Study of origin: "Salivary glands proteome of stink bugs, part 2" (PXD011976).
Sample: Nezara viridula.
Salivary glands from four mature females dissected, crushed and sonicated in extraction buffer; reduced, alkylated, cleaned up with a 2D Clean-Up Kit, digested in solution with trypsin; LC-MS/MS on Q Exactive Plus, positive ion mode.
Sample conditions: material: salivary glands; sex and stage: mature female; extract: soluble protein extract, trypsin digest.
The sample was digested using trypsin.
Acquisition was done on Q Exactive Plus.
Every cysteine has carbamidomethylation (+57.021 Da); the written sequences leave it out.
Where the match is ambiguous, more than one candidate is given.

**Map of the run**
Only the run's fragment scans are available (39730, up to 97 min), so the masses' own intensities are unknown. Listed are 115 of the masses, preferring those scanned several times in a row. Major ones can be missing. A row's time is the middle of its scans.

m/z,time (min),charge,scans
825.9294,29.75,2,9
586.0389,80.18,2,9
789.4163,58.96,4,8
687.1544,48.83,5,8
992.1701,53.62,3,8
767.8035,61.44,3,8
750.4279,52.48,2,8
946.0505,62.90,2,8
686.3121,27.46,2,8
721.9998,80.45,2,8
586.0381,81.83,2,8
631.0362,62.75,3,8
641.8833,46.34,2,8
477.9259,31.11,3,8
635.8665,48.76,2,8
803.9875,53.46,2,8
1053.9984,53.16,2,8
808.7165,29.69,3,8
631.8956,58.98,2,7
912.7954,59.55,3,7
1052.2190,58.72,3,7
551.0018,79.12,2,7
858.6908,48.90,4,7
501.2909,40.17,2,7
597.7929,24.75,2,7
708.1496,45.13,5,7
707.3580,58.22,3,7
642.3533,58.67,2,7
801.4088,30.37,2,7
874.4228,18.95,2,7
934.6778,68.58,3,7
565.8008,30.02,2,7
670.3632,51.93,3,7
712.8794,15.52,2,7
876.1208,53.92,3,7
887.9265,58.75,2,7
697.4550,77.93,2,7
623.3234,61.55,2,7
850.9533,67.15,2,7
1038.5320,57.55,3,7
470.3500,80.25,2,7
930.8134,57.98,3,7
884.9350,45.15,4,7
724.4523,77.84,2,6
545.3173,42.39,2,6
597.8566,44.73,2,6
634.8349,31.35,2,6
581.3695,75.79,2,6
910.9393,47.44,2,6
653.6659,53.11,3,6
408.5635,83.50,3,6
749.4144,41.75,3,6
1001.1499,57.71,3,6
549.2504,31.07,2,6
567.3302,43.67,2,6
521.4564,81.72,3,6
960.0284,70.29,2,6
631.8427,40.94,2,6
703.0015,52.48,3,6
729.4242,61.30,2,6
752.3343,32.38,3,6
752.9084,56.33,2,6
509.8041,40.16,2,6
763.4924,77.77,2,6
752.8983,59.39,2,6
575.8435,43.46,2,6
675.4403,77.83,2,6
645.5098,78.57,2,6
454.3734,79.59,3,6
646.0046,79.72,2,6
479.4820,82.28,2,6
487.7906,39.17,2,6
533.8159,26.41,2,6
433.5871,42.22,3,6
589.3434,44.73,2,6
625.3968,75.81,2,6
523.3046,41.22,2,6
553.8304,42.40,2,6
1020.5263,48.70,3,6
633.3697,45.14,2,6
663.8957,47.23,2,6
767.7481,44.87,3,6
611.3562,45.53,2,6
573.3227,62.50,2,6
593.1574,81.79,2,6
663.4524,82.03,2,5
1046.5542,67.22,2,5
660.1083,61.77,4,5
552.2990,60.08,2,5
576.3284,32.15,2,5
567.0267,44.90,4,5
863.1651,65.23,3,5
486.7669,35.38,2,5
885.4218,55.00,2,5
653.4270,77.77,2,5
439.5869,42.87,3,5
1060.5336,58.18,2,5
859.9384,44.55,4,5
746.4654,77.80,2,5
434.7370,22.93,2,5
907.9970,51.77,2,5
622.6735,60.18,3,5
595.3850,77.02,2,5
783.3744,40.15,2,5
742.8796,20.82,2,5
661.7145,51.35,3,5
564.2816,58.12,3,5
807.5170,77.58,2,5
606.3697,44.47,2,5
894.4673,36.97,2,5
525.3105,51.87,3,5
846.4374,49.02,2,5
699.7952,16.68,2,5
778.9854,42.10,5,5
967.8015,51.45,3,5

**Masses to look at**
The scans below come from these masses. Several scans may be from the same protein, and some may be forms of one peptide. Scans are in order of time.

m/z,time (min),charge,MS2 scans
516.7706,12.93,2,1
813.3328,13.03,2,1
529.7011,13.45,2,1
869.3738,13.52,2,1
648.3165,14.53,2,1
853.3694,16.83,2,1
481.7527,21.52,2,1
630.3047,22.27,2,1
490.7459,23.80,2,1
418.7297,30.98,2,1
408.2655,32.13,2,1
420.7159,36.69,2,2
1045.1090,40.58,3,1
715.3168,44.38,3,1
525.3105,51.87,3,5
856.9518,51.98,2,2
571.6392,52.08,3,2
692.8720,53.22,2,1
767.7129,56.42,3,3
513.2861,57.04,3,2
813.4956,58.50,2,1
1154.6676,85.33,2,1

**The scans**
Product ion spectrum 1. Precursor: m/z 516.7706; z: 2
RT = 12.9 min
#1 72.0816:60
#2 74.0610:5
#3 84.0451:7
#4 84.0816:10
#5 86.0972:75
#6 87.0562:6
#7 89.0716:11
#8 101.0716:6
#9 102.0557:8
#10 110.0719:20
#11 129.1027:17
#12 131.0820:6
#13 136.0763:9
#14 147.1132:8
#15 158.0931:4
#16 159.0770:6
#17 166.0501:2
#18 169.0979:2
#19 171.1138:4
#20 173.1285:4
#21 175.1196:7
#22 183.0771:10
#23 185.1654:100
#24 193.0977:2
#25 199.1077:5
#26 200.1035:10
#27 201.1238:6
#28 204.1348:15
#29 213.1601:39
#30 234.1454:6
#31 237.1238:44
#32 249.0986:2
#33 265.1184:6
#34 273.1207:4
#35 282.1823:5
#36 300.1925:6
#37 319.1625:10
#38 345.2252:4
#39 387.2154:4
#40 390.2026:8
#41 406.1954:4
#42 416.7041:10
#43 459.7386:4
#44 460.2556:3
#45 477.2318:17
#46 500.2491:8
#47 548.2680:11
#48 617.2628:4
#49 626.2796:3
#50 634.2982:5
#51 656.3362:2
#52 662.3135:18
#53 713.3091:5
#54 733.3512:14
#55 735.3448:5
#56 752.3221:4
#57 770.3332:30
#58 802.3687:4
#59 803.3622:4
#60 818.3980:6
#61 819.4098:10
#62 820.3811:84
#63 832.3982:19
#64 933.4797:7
Fragment ions:
147.1132,y1
204.1348,y2
319.1625,y3
390.2026,y4
477.2318,y5
548.2680,y6
662.3135,y7
733.3512,y8
820.3811,y9
213.1601,b2
300.1925,b3
129.1027,y1-18
802.3687,y9-18
803.3622,y9-17
282.1823,b3-18
185.1654,a2
131.0820,int SA-28
159.0770,int SA
173.1285,int LS-28
201.1238,int LS
273.1207,int SAN
72.0816,Imm-V
84.0816,Imm-K-17
86.0972,Imm-L/I
87.0562,Imm-N
Plausible peptides:
* VLSANASADGK: confident, 99%

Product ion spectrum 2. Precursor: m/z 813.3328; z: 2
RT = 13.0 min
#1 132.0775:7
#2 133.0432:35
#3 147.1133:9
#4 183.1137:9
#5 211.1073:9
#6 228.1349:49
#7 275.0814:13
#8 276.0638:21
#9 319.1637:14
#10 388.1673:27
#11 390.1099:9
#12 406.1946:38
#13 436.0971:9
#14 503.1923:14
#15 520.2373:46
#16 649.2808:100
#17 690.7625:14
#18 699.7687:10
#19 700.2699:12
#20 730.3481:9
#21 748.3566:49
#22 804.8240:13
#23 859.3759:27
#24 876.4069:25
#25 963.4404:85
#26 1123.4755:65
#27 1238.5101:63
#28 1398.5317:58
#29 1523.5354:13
Fragment ions:
147.1133,y1
319.1637,y3
406.1946,y4
520.2373,y5
649.2808,y6
748.3566,y7
876.4069,y8
963.4404,y9
1123.4755,y10
1238.5101,y11
1398.5317,y12
699.7687,y12(2+)
228.1349,b2
388.1673,b3
503.1923,b4
859.3759,y8-17
690.7625,y12-18(2+)
211.1073,b2-17
804.8240,precursor-17(2+)
275.0814,int NC
276.0638,int CD
390.1099,int NCD
436.0971,int CDC
133.0432,Imm-C(cam)
700.2699,y12(2+)+i
Plausible peptides:
* LNCDCSQVENSGDK: confident, 99%

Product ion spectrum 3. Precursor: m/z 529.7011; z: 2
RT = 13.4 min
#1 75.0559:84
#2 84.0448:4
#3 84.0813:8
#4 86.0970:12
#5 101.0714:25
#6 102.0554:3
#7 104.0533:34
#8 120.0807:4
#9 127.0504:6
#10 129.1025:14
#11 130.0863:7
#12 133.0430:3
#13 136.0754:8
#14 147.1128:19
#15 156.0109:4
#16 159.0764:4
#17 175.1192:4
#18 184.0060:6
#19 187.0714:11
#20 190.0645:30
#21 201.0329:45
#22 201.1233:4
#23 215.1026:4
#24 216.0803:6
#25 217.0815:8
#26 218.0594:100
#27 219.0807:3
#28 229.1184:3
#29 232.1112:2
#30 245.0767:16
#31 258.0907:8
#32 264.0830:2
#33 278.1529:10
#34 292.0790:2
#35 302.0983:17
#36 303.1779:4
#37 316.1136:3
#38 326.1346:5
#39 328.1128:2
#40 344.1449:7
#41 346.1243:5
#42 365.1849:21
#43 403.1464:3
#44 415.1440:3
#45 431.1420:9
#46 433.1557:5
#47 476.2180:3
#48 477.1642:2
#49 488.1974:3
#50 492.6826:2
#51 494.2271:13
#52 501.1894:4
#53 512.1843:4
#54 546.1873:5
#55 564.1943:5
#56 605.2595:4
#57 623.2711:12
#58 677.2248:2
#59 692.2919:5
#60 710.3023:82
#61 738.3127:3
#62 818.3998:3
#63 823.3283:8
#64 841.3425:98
Fragment ions:
147.1128,y1
278.1529,y2
365.1849,y3
494.2271,y4
623.2711,y5
710.3023,y6
841.3425,y7
501.1894,y8(2+)
218.0594,b2
129.1025,y1-18
130.0863,y1-17
476.2180,y4-18
605.2595,y5-18
692.2919,y6-18
823.3283,y7-18
190.0645,a2
217.0815,int SE
219.0807,int MS
264.0830,int CM-28
292.0790,int CM
328.1128,int SEE-18
346.1243,int SEE
433.1557,int SEES
477.1642,int MSEE
84.0448,Imm-E-18
84.0813,Imm-K-17
102.0554,Imm-E
104.0533,Imm-M
133.0430,Imm-C(cam)
Plausible peptides:
* GCMSEESMK: confident, 99%

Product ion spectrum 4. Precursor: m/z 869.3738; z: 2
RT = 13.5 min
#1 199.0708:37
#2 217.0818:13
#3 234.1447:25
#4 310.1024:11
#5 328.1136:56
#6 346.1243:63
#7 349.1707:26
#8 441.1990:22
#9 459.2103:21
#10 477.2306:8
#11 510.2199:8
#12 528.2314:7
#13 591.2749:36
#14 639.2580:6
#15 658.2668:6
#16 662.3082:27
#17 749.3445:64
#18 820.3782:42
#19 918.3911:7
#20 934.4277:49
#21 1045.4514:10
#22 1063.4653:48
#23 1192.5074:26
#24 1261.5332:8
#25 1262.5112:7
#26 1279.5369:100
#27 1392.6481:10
Fragment ions:
234.1447,y2
349.1707,y3
477.2306,y4
591.2749,y5
662.3082,y6
749.3445,y7
820.3782,y8
934.4277,y9
1063.4653,y10
1192.5074,y11
1279.5369,y12
217.0818,b2
346.1243,b3
459.2103,b4
1261.5332,b12
1045.4514,y10-18
1262.5112,y12-17
199.0708,b2-18
328.1136,b3-18
441.1990,b4-18
528.2314,b5-18
Plausible peptides:
* ESELSEENASANQDSK: confident, 99%

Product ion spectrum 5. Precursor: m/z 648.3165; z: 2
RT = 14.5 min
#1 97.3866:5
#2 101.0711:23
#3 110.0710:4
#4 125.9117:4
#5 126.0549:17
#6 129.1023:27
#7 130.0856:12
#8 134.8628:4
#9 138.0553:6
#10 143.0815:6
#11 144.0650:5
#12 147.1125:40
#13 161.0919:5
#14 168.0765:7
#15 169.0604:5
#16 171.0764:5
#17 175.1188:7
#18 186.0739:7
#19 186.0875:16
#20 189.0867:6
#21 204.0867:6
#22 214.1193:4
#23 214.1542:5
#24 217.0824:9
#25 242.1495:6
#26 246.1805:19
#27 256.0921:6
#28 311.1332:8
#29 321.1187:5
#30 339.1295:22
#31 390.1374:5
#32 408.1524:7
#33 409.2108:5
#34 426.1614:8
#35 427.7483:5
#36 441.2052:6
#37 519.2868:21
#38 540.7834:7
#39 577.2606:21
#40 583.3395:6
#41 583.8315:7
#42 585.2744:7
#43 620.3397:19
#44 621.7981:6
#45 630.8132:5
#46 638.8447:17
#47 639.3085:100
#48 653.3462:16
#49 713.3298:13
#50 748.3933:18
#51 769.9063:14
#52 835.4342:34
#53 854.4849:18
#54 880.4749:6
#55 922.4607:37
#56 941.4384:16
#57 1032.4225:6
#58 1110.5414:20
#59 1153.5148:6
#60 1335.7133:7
Fragment ions:
147.1125,y1
246.1805,y2
519.2868,y4
620.3397,y5
748.3933,y6
835.4342,y7
922.4607,y8
1110.5414,y10
186.0875,b2
129.1023,y1-18
130.0856,y1-17
409.2108,y7-18(2+)
168.0765,b2-18
169.0604,b2-17
256.0921,b3-17
1032.4225,b10-18
101.0711,a1
639.3085,precursor-18(2+)
161.0919,int ST-28
171.0764,int ST-18
189.0867,int ST
Plausible peptides:
* QGSTSSQTCLVK: confident, 99%

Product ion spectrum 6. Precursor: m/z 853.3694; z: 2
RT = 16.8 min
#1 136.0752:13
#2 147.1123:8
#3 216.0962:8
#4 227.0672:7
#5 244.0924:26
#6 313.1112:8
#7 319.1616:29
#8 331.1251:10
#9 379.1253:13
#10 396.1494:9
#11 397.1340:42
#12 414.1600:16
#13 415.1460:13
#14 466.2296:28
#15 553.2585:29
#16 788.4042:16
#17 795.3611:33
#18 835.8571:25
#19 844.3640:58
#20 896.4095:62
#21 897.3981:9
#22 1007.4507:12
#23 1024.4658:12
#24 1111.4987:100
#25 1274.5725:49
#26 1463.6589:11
Fragment ions:
147.1123,y1
319.1616,y3
466.2296,y4
553.2585,y5
795.3611,y7
896.4095,y8
1024.4658,y9
1111.4987,y10
1274.5725,y11
244.0924,b2
331.1251,b3
1007.4507,y9-17
227.0672,b2-17
313.1112,b3-18
414.1600,b4-18
415.1460,b4-17
216.0962,a2
844.3640,precursor-18(2+)
136.0752,Imm-Y
Plausible peptides:
* QDSTYSQTNQSFGDK: confident, 99%

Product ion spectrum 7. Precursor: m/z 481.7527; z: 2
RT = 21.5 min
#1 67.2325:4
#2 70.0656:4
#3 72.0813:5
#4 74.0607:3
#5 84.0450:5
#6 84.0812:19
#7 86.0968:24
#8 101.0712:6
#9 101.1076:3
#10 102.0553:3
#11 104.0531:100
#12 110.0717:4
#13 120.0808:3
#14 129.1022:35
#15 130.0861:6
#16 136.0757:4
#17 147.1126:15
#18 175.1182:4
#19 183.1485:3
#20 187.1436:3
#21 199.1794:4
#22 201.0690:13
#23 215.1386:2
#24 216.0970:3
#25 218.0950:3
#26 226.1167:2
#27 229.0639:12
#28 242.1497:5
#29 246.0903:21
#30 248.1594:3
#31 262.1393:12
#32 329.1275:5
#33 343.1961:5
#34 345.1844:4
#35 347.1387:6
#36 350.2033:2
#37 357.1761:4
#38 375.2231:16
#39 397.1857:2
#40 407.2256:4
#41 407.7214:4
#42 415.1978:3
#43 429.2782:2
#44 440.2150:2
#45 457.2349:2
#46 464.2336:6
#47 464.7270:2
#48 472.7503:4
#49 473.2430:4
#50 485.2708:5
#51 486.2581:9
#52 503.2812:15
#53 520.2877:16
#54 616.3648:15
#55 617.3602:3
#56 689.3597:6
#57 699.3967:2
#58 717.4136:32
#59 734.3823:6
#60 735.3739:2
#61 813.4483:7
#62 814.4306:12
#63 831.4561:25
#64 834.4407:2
Fragment ions: none made
Plausible peptides: not identified

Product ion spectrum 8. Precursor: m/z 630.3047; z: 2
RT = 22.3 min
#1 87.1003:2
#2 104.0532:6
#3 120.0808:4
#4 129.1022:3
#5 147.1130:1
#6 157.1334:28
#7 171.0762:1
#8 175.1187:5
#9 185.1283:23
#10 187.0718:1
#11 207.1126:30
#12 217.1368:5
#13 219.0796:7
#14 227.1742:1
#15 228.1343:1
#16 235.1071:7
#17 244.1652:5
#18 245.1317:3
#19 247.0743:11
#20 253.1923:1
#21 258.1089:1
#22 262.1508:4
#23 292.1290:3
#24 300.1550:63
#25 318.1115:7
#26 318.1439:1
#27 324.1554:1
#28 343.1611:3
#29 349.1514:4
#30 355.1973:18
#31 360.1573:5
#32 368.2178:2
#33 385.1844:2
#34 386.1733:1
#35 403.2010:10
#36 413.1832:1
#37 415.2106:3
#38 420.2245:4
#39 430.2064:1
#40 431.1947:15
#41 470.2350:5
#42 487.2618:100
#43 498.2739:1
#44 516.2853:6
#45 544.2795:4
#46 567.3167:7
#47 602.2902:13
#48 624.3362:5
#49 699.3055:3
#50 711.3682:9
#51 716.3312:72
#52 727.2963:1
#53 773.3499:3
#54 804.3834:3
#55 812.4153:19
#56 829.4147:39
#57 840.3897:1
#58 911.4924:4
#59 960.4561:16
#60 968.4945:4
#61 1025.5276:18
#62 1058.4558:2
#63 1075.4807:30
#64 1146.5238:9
Fragment ions:
175.1187,y1
262.1508,y2
487.2618,y4
602.2902,y5
716.3312,y6
829.4147,y7
415.2106,y7(2+)
960.4561,y8
1075.4807,y9
1146.5238,y10
185.1283,b2
300.1550,b3
431.1947,b4
544.2795,b5
773.3499,b7
470.2350,y4-17
699.3055,y6-17
1058.4558,y9-17
413.1832,b4-18
157.1334,a2
403.2010,a4
516.2853,a5
187.0718,int AD
217.1368,int MI-28
219.0796,int DM-28
228.1343,int IN
245.1317,int MI
247.0743,int DM
318.1115,int ADM
343.1611,int IND
360.1573,int DMI
104.0532,Imm-M
Plausible peptides:
* LADMINDPQSR: confident, 99%
Probable second peptide in the scan: SFGGVTSGPPEPK [z=2] - y1 147.1130, b2 235.1071, y2 244.1652, b3 292.1290, b4 349.1514, y5 567.3167, y6 624.3362, y7 711.3682, y8 812.4153, y11 1025.5276

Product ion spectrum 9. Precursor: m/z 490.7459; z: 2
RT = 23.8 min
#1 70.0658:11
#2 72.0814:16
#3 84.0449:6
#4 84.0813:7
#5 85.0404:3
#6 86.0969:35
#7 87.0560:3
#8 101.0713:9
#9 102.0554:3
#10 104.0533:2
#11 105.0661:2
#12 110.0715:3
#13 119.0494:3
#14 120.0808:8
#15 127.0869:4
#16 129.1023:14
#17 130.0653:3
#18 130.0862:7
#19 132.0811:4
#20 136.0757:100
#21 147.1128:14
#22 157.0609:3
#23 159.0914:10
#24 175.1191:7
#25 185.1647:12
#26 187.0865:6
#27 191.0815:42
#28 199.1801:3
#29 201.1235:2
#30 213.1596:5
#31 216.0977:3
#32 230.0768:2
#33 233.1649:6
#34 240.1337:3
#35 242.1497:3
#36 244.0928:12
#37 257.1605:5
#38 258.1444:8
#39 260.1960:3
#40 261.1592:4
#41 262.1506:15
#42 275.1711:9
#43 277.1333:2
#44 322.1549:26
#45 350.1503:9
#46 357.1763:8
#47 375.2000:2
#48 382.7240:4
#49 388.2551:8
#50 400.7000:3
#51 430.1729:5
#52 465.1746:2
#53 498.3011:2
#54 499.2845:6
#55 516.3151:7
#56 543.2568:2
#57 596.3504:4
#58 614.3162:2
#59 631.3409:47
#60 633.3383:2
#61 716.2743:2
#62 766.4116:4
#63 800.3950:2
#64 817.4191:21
Fragment ions:
147.1128,y1
275.1711,y2
388.2551,y3
516.3151,y4
631.3409,y5
817.4191,y6
350.1503,b2
465.1746,b3
129.1023,y1-18
130.0862,y1-17
257.1605,y2-18
258.1444,y2-17
498.3011,y4-18
499.2845,y4-17
614.3162,y5-17
800.3950,y6-17
400.7000,y6-17(2+)
322.1549,a2
216.0977,int DQ-28
242.1497,int QL
244.0928,int DQ
357.1763,int DQL
430.1729,int WDQ
543.2568,int WDQL
84.0449,Imm-Q-17
84.0813,Imm-K-17
86.0969,Imm-L/I
101.0713,Imm-Q
136.0757,Imm-Y
159.0914,Imm-W
Plausible peptides:
* YWDQLQK: confident, 99%

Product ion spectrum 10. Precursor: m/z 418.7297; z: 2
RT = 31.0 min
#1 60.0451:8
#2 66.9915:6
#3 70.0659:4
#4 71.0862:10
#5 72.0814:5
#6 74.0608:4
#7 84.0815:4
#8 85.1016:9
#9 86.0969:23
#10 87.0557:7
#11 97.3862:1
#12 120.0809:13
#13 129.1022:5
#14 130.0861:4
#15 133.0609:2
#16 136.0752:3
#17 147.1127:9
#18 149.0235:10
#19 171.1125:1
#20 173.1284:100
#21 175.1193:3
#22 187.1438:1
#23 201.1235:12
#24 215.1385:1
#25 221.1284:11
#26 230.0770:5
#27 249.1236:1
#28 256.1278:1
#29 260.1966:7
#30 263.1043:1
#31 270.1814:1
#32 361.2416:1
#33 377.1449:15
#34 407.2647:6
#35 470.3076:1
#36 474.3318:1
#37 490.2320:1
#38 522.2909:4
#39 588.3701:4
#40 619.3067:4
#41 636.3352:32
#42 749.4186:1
Fragment ions:
147.1127,y1
260.1966,y2
407.2647,y3
522.2909,y4
636.3352,y5
749.4186,y6
201.1235,b2
129.1022,y1-18
130.0861,y1-17
619.3067,y5-17
60.0451,a1
173.1284,a2
230.0770,int ND
263.1043,int DF
377.1449,int NDF
490.2320,int INDF
84.0815,Imm-K-17
86.0969,Imm-L/I
87.0557,Imm-N
120.0809,Imm-F
Plausible peptides:
* SINDFLK: confident, 99%

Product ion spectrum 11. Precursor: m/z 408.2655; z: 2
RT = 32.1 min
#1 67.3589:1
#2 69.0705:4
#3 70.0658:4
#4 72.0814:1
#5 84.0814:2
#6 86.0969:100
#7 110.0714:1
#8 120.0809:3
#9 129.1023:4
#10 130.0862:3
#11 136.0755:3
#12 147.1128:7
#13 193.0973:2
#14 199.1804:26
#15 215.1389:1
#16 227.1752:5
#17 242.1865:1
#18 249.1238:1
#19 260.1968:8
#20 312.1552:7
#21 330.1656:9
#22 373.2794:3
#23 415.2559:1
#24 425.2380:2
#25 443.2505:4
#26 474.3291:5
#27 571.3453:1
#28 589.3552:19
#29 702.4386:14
Fragment ions:
147.1128,y1
260.1968,y2
373.2794,y3
474.3291,y4
589.3552,y5
702.4386,y6
227.1752,b2
443.2505,b4
129.1023,y1-18
130.0862,y1-17
242.1865,y2-18
571.3453,y5-18
425.2380,b4-18
199.1804,a2
415.2559,a4
215.1389,int TL
312.1552,int LDT-18
330.1656,int LDT
84.0814,Imm-K-17
86.0969,Imm-L/I
Plausible peptides:
* ILDTLLK: tentative, 60%
* LIDTIIK: doubtful, 35%

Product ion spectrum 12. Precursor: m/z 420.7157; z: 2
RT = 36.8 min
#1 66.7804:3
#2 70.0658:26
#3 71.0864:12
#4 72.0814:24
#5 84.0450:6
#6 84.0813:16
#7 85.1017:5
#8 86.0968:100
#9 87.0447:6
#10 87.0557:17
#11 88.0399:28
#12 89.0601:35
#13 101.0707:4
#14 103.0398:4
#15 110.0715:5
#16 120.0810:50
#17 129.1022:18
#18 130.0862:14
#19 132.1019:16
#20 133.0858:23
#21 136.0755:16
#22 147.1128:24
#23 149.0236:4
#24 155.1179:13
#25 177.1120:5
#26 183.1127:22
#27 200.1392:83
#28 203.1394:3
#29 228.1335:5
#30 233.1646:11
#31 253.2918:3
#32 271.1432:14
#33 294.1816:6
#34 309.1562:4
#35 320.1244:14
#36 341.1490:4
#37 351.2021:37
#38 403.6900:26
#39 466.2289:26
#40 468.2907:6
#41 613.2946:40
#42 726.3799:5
Fragment ions: none made
Plausible peptides: no confident match

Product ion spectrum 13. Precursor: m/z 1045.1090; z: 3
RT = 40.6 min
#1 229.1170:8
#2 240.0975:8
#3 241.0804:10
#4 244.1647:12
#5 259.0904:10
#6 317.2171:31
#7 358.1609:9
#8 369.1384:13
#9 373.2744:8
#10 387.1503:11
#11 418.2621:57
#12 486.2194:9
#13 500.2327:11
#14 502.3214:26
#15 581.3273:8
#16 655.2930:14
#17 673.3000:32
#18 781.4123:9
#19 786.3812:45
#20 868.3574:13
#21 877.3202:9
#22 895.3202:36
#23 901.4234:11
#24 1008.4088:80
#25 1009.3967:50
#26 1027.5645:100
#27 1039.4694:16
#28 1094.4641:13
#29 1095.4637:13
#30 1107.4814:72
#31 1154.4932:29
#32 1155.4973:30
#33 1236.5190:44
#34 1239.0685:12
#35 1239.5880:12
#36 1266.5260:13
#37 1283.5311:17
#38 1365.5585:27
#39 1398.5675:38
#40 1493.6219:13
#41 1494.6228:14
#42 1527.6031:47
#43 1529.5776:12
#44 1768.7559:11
Fragment ions:
317.2171,y3
418.2621,y4
581.3273,y5
1039.4694,y9
1154.4932,y10
1283.5311,y11
1398.5675,y12
1527.6031,y13
1768.7559,y15
895.3202,b7
1008.4088,b8
1107.4814,b9
1236.5190,b10
1365.5585,b11
1493.6219,b12
877.3202,b7-18
229.1170,int VE
241.0804,int EE-18
259.0904,int EE
358.1609,int DEI
369.1384,int EEQ-18
387.1503,int EEQ
486.2194,int VEEQ
500.2327,int EEQL
1155.4973,y10+i
1494.6228,b12+i
Plausible peptides:
* KDEDYDEIVEEQLEDEDNDDNYTLGK: confident, 99%

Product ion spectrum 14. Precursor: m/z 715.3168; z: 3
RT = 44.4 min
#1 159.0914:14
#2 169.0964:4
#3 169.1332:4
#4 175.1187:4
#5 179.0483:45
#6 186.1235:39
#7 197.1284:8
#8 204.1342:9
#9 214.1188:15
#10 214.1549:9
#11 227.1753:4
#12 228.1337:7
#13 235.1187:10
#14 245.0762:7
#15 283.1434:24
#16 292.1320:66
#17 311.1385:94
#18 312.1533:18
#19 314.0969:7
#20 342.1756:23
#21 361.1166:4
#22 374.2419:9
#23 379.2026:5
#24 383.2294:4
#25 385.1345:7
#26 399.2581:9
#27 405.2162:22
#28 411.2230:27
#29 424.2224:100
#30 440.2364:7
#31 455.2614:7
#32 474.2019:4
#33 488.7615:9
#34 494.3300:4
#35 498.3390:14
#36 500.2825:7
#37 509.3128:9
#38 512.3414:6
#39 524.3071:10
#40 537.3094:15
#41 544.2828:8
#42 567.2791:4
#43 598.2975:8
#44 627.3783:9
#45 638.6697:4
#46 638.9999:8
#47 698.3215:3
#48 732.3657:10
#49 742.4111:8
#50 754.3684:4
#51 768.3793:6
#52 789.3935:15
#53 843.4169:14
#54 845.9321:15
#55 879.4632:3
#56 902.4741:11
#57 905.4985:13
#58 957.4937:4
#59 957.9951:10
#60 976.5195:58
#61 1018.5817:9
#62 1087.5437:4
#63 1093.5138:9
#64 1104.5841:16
Fragment ions: none made
Plausible peptides: none found
Part of the spectrum fits: NVQLLNDMIQPHDEPILR [z=3] - y1 175.1187, b2 214.1188, b3 342.1756, b4 455.2614, y4 498.3390, y5 627.3783, y6 742.4111, y7 879.4632, y8 976.5195, y9 1104.5841

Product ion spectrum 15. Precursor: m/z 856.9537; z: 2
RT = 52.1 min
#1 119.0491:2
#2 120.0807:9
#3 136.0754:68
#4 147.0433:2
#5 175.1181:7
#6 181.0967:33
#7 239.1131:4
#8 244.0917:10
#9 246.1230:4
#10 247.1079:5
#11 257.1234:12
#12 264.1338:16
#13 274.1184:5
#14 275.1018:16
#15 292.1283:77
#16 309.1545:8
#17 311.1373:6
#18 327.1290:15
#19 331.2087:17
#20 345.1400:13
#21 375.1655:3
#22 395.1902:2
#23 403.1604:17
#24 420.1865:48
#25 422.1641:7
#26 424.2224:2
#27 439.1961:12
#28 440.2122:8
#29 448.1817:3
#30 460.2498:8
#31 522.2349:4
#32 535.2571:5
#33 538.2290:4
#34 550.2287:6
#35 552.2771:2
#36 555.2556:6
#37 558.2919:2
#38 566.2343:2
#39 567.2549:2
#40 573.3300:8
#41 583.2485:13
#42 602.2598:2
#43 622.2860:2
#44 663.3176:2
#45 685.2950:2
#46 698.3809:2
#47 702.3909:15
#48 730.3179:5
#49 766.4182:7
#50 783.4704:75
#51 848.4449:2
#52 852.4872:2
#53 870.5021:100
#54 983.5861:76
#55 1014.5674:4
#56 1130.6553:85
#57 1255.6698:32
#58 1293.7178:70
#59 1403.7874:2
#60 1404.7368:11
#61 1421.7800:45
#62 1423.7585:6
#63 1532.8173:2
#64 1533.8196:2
Fragment ions:
175.1181,y1
331.2087,y3
460.2498,y4
573.3300,y5
783.4704,y7
870.5021,y8
983.5861,y9
1130.6553,y10
1293.7178,y11
1421.7800,y12
292.1283,b2
420.1865,b3
583.2485,b4
730.3179,b5
852.4872,y8-18
1404.7368,y12-17
702.3909,y12-18(2+)
1532.8173,y13-17
766.4182,y13-18(2+)
274.1184,b2-18
275.1018,b2-17
403.1604,b3-17
264.1338,a2
555.2556,a4
848.4449,precursor-17(2+)
257.1234,int QQ
311.1373,int YF
424.2224,int YFL
439.1961,int QYF
552.2771,int QYFL
567.2549,int QQYF
120.0807,Imm-F
136.0754,Imm-Y
1533.8196,y13-17+i
Plausible peptides:
* YQQYFLSPILEGVR: confident, 99%
Probable second peptide in the scan: QDTIPGSPFIVFTYK [z=2] - b2 244.0917, b3 345.1400, y4 558.2919, y8 1014.5674, y11 1255.6698

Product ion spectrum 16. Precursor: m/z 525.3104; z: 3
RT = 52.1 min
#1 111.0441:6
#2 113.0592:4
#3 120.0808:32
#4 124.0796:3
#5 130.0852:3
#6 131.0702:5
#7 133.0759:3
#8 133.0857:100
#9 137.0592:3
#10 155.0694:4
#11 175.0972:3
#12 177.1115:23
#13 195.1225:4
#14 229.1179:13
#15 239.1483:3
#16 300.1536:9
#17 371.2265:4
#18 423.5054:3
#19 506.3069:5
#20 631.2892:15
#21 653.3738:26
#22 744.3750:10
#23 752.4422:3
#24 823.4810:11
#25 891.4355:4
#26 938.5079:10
Fragment ions: none made
Plausible peptides: no confident match

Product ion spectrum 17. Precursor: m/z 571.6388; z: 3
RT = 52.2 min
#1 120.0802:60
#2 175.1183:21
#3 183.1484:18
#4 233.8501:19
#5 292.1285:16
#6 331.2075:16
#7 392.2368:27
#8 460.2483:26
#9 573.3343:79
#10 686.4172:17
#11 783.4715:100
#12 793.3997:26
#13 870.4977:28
The same neutral mass as scan 15, in a different charge state and at about the same time. Shared peaks include that scan's b2, y1, y3, y4, y5, y7 and y8.
Fragment ions:
175.1183,y1
331.2075,y3
460.2483,y4
573.3343,y5
686.4172,y6
783.4715,y7
392.2368,y7(2+)
870.4977,y8
292.1285,b2
120.0802,Imm-F
Plausible peptides:
* YQQYFLSPILEGVR: confident, 99%

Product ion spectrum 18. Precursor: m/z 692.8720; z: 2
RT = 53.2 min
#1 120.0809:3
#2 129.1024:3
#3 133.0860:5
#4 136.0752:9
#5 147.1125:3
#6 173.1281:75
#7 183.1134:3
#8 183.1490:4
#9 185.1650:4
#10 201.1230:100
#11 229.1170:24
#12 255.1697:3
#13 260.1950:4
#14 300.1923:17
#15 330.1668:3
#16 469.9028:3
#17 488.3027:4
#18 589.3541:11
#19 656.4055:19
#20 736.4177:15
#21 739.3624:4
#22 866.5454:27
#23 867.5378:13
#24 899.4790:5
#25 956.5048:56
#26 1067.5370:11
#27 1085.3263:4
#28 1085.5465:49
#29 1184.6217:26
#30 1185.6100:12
Fragment ions:
147.1125,y1
260.1950,y2
488.3027,y4
589.3541,y5
736.4177,y6
899.4790,y7
956.5048,y8
1085.5465,y9
1184.6217,y10
201.1230,b2
300.1923,b3
129.1024,y1-18
1067.5370,y9-18
183.1134,b2-18
173.1281,a2
229.1170,int VE
330.1668,int TDL
120.0809,Imm-F
136.0752,Imm-Y
Plausible peptides:
* SLVEGYFTDLLK: confident, 99%

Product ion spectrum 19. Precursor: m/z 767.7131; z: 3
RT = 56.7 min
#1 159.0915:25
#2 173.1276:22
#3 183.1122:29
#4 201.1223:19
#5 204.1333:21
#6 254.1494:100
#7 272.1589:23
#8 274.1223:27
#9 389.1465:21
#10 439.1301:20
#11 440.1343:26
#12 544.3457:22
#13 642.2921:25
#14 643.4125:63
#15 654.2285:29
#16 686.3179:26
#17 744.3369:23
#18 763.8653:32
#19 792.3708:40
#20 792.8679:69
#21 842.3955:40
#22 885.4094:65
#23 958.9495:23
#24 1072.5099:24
Fragment ions: none made
Plausible peptides: no peptide assigned

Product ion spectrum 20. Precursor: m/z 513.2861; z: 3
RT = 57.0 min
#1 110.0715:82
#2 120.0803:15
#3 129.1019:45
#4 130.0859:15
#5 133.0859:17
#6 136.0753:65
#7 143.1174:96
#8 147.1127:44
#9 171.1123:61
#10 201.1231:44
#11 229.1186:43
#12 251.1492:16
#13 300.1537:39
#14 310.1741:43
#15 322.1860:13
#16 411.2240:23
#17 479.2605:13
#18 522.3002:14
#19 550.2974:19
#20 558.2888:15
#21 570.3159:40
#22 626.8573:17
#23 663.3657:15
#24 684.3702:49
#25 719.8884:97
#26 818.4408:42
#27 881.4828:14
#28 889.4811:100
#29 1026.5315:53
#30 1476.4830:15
Fragment ions:
147.1127,y1
310.1741,y2
411.2240,y3
558.2888,y4
818.4408,y6
889.4811,y7
1026.5315,y8
570.3159,y9(2+)
626.8573,y10(2+)
684.3702,y11(2+)
719.8884,y12(2+)
171.1123,b2
129.1019,y1-18
130.0859,y1-17
143.1174,a2
201.1231,int DI-28
229.1186,int DI
251.1492,int LH
300.1537,int ADI
322.1860,int LHA
479.2605,int DILH
110.0715,Imm-H
120.0803,Imm-F
136.0753,Imm-Y
Plausible peptides:
* VADILHALFFTYK: confident, 99%

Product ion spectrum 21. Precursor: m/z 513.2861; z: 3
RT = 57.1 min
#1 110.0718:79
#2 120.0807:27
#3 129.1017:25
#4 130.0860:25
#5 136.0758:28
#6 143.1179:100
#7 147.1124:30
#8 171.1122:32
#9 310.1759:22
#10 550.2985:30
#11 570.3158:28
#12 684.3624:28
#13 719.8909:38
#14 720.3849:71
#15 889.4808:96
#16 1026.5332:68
The same precursor as scan 20 and at about the same time. The peaks in common include scan 20's b2, y1, y2, y7, y8, y9(2+) and y12(2+).
Fragment ions:
147.1124,y1
310.1759,y2
889.4808,y7
1026.5332,y8
570.3158,y9(2+)
719.8909,y12(2+)
171.1122,b2
129.1017,y1-18
130.0860,y1-17
143.1179,a2
110.0718,Imm-H
120.0807,Imm-F
136.0758,Imm-Y
Plausible peptides:
* VADILHALFFTYK: confident, 99%

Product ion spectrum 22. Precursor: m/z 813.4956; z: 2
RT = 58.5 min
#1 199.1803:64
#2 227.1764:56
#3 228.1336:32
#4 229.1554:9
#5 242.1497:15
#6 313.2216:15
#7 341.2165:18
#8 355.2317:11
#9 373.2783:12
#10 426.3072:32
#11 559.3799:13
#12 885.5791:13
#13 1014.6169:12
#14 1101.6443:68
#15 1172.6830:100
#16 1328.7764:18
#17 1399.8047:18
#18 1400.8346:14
Fragment ions:
373.2783,y3
559.3799,y5
885.5791,y8
1014.6169,y9
1101.6443,y10
1172.6830,y11
1328.7764,y13
1399.8047,y14
227.1764,b2
355.2317,b4
199.1803,a2
228.1336,int NI
242.1497,int LAG
341.2165,int LAGV
Plausible peptides:
* LLAGVASENIVSVLLK: confident, 99%

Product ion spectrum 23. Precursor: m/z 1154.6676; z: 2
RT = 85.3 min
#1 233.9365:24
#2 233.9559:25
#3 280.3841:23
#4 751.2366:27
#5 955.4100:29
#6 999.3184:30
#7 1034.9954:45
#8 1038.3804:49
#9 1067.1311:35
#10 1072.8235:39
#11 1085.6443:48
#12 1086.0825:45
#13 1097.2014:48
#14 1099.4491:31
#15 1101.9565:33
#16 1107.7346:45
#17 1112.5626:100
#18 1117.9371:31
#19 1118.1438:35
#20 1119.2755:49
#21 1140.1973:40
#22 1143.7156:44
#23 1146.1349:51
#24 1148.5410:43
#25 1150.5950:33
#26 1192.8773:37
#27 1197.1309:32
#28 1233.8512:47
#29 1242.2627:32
Fragment ions: none made
Plausible peptides: no peptide assigned

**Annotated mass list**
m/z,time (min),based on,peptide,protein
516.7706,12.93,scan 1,VLSANASADGK,D-aminoacyl-tRNA deacylase (A0A9P0E7E8)
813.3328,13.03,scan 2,LNCDCSQVENSGDK,D-aminoacyl-tRNA deacylase (A0A9P0E7E8)
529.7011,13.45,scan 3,GCMSEESMK,TOG domain-containing protein (A0A9P0HL07)
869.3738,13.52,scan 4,ESELSEENASANQDSK,D-aminoacyl-tRNA deacylase (A0A9P0E7E8)
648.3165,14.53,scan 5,QGSTSSQTCLVK,D-aminoacyl-tRNA deacylase (A0A9P0E7E8)
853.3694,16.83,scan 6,QDSTYSQTNQSFGDK,D-aminoacyl-tRNA deacylase (A0A9P0E7E8)
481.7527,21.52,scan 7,no label,-
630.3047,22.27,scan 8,LADMINDPQSR,TOG domain-containing protein (A0A9P0HL07)
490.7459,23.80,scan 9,YWDQLQK,Nucleolar complex protein 2 homolog (A0A9P0MXL5)
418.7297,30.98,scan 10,SINDFLK,Nucleolar complex protein 2 homolog (A0A9P0MXL5)
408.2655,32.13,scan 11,ILDTLLK (I or L uncertain),TOG domain-containing protein (A0A9P0HL07)
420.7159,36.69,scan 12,no label,-
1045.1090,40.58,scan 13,KDEDYDEIVEEQLEDEDNDDNYTLGK,TOG domain-containing protein (A0A9P0HL07)
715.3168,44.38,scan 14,no label,-
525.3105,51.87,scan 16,"probably a PEG-type polymer or detergent, one of a series with steps of C2H4O",-
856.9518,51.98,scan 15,YQQYFLSPILEGVR,TOG domain-containing protein (A0A9P0HL07)
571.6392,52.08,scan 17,YQQYFLSPILEGVR,TOG domain-containing protein (A0A9P0HL07)
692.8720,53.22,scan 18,SLVEGYFTDLLK,Nucleolar complex protein 2 homolog (A0A9P0MXL5)
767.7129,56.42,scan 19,no label,-
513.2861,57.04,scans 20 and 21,VADILHALFFTYK,TOG domain-containing protein (A0A9P0HL07)
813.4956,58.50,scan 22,LLAGVASENIVSVLLK,Nucleolar complex protein 2 homolog (A0A9P0MXL5)
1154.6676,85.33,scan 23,no label,-

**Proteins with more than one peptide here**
- Scans 1, 2, 4, 5 and 6: 5 peptides of D-aminoacyl-tRNA deacylase (NEZAVI_LOCUS5673, A0A9P0E7E8). These scans cover residues 8-18, 183-197, 199-212, 215-226 and 261-276 of its 322 residues.
- Scans 3, 8, 11, 13, 15, 17, 20 and 21: 6 peptides of TOG domain-containing protein (NEZAVI_LOCUS12259, A0A9P0HL07). These scans cover residues 782-790, 795-801, 815-853, 901-914 and 950-960 of its 1097 residues.
- Scans 9, 10, 18 and 22: 4 peptides of Nucleolar complex protein 2 homolog (NEZAVI_LOCUS15204, A0A9P0MXL5). These scans cover residues 217-223, 243-270 and 612-618 of its 726 residues.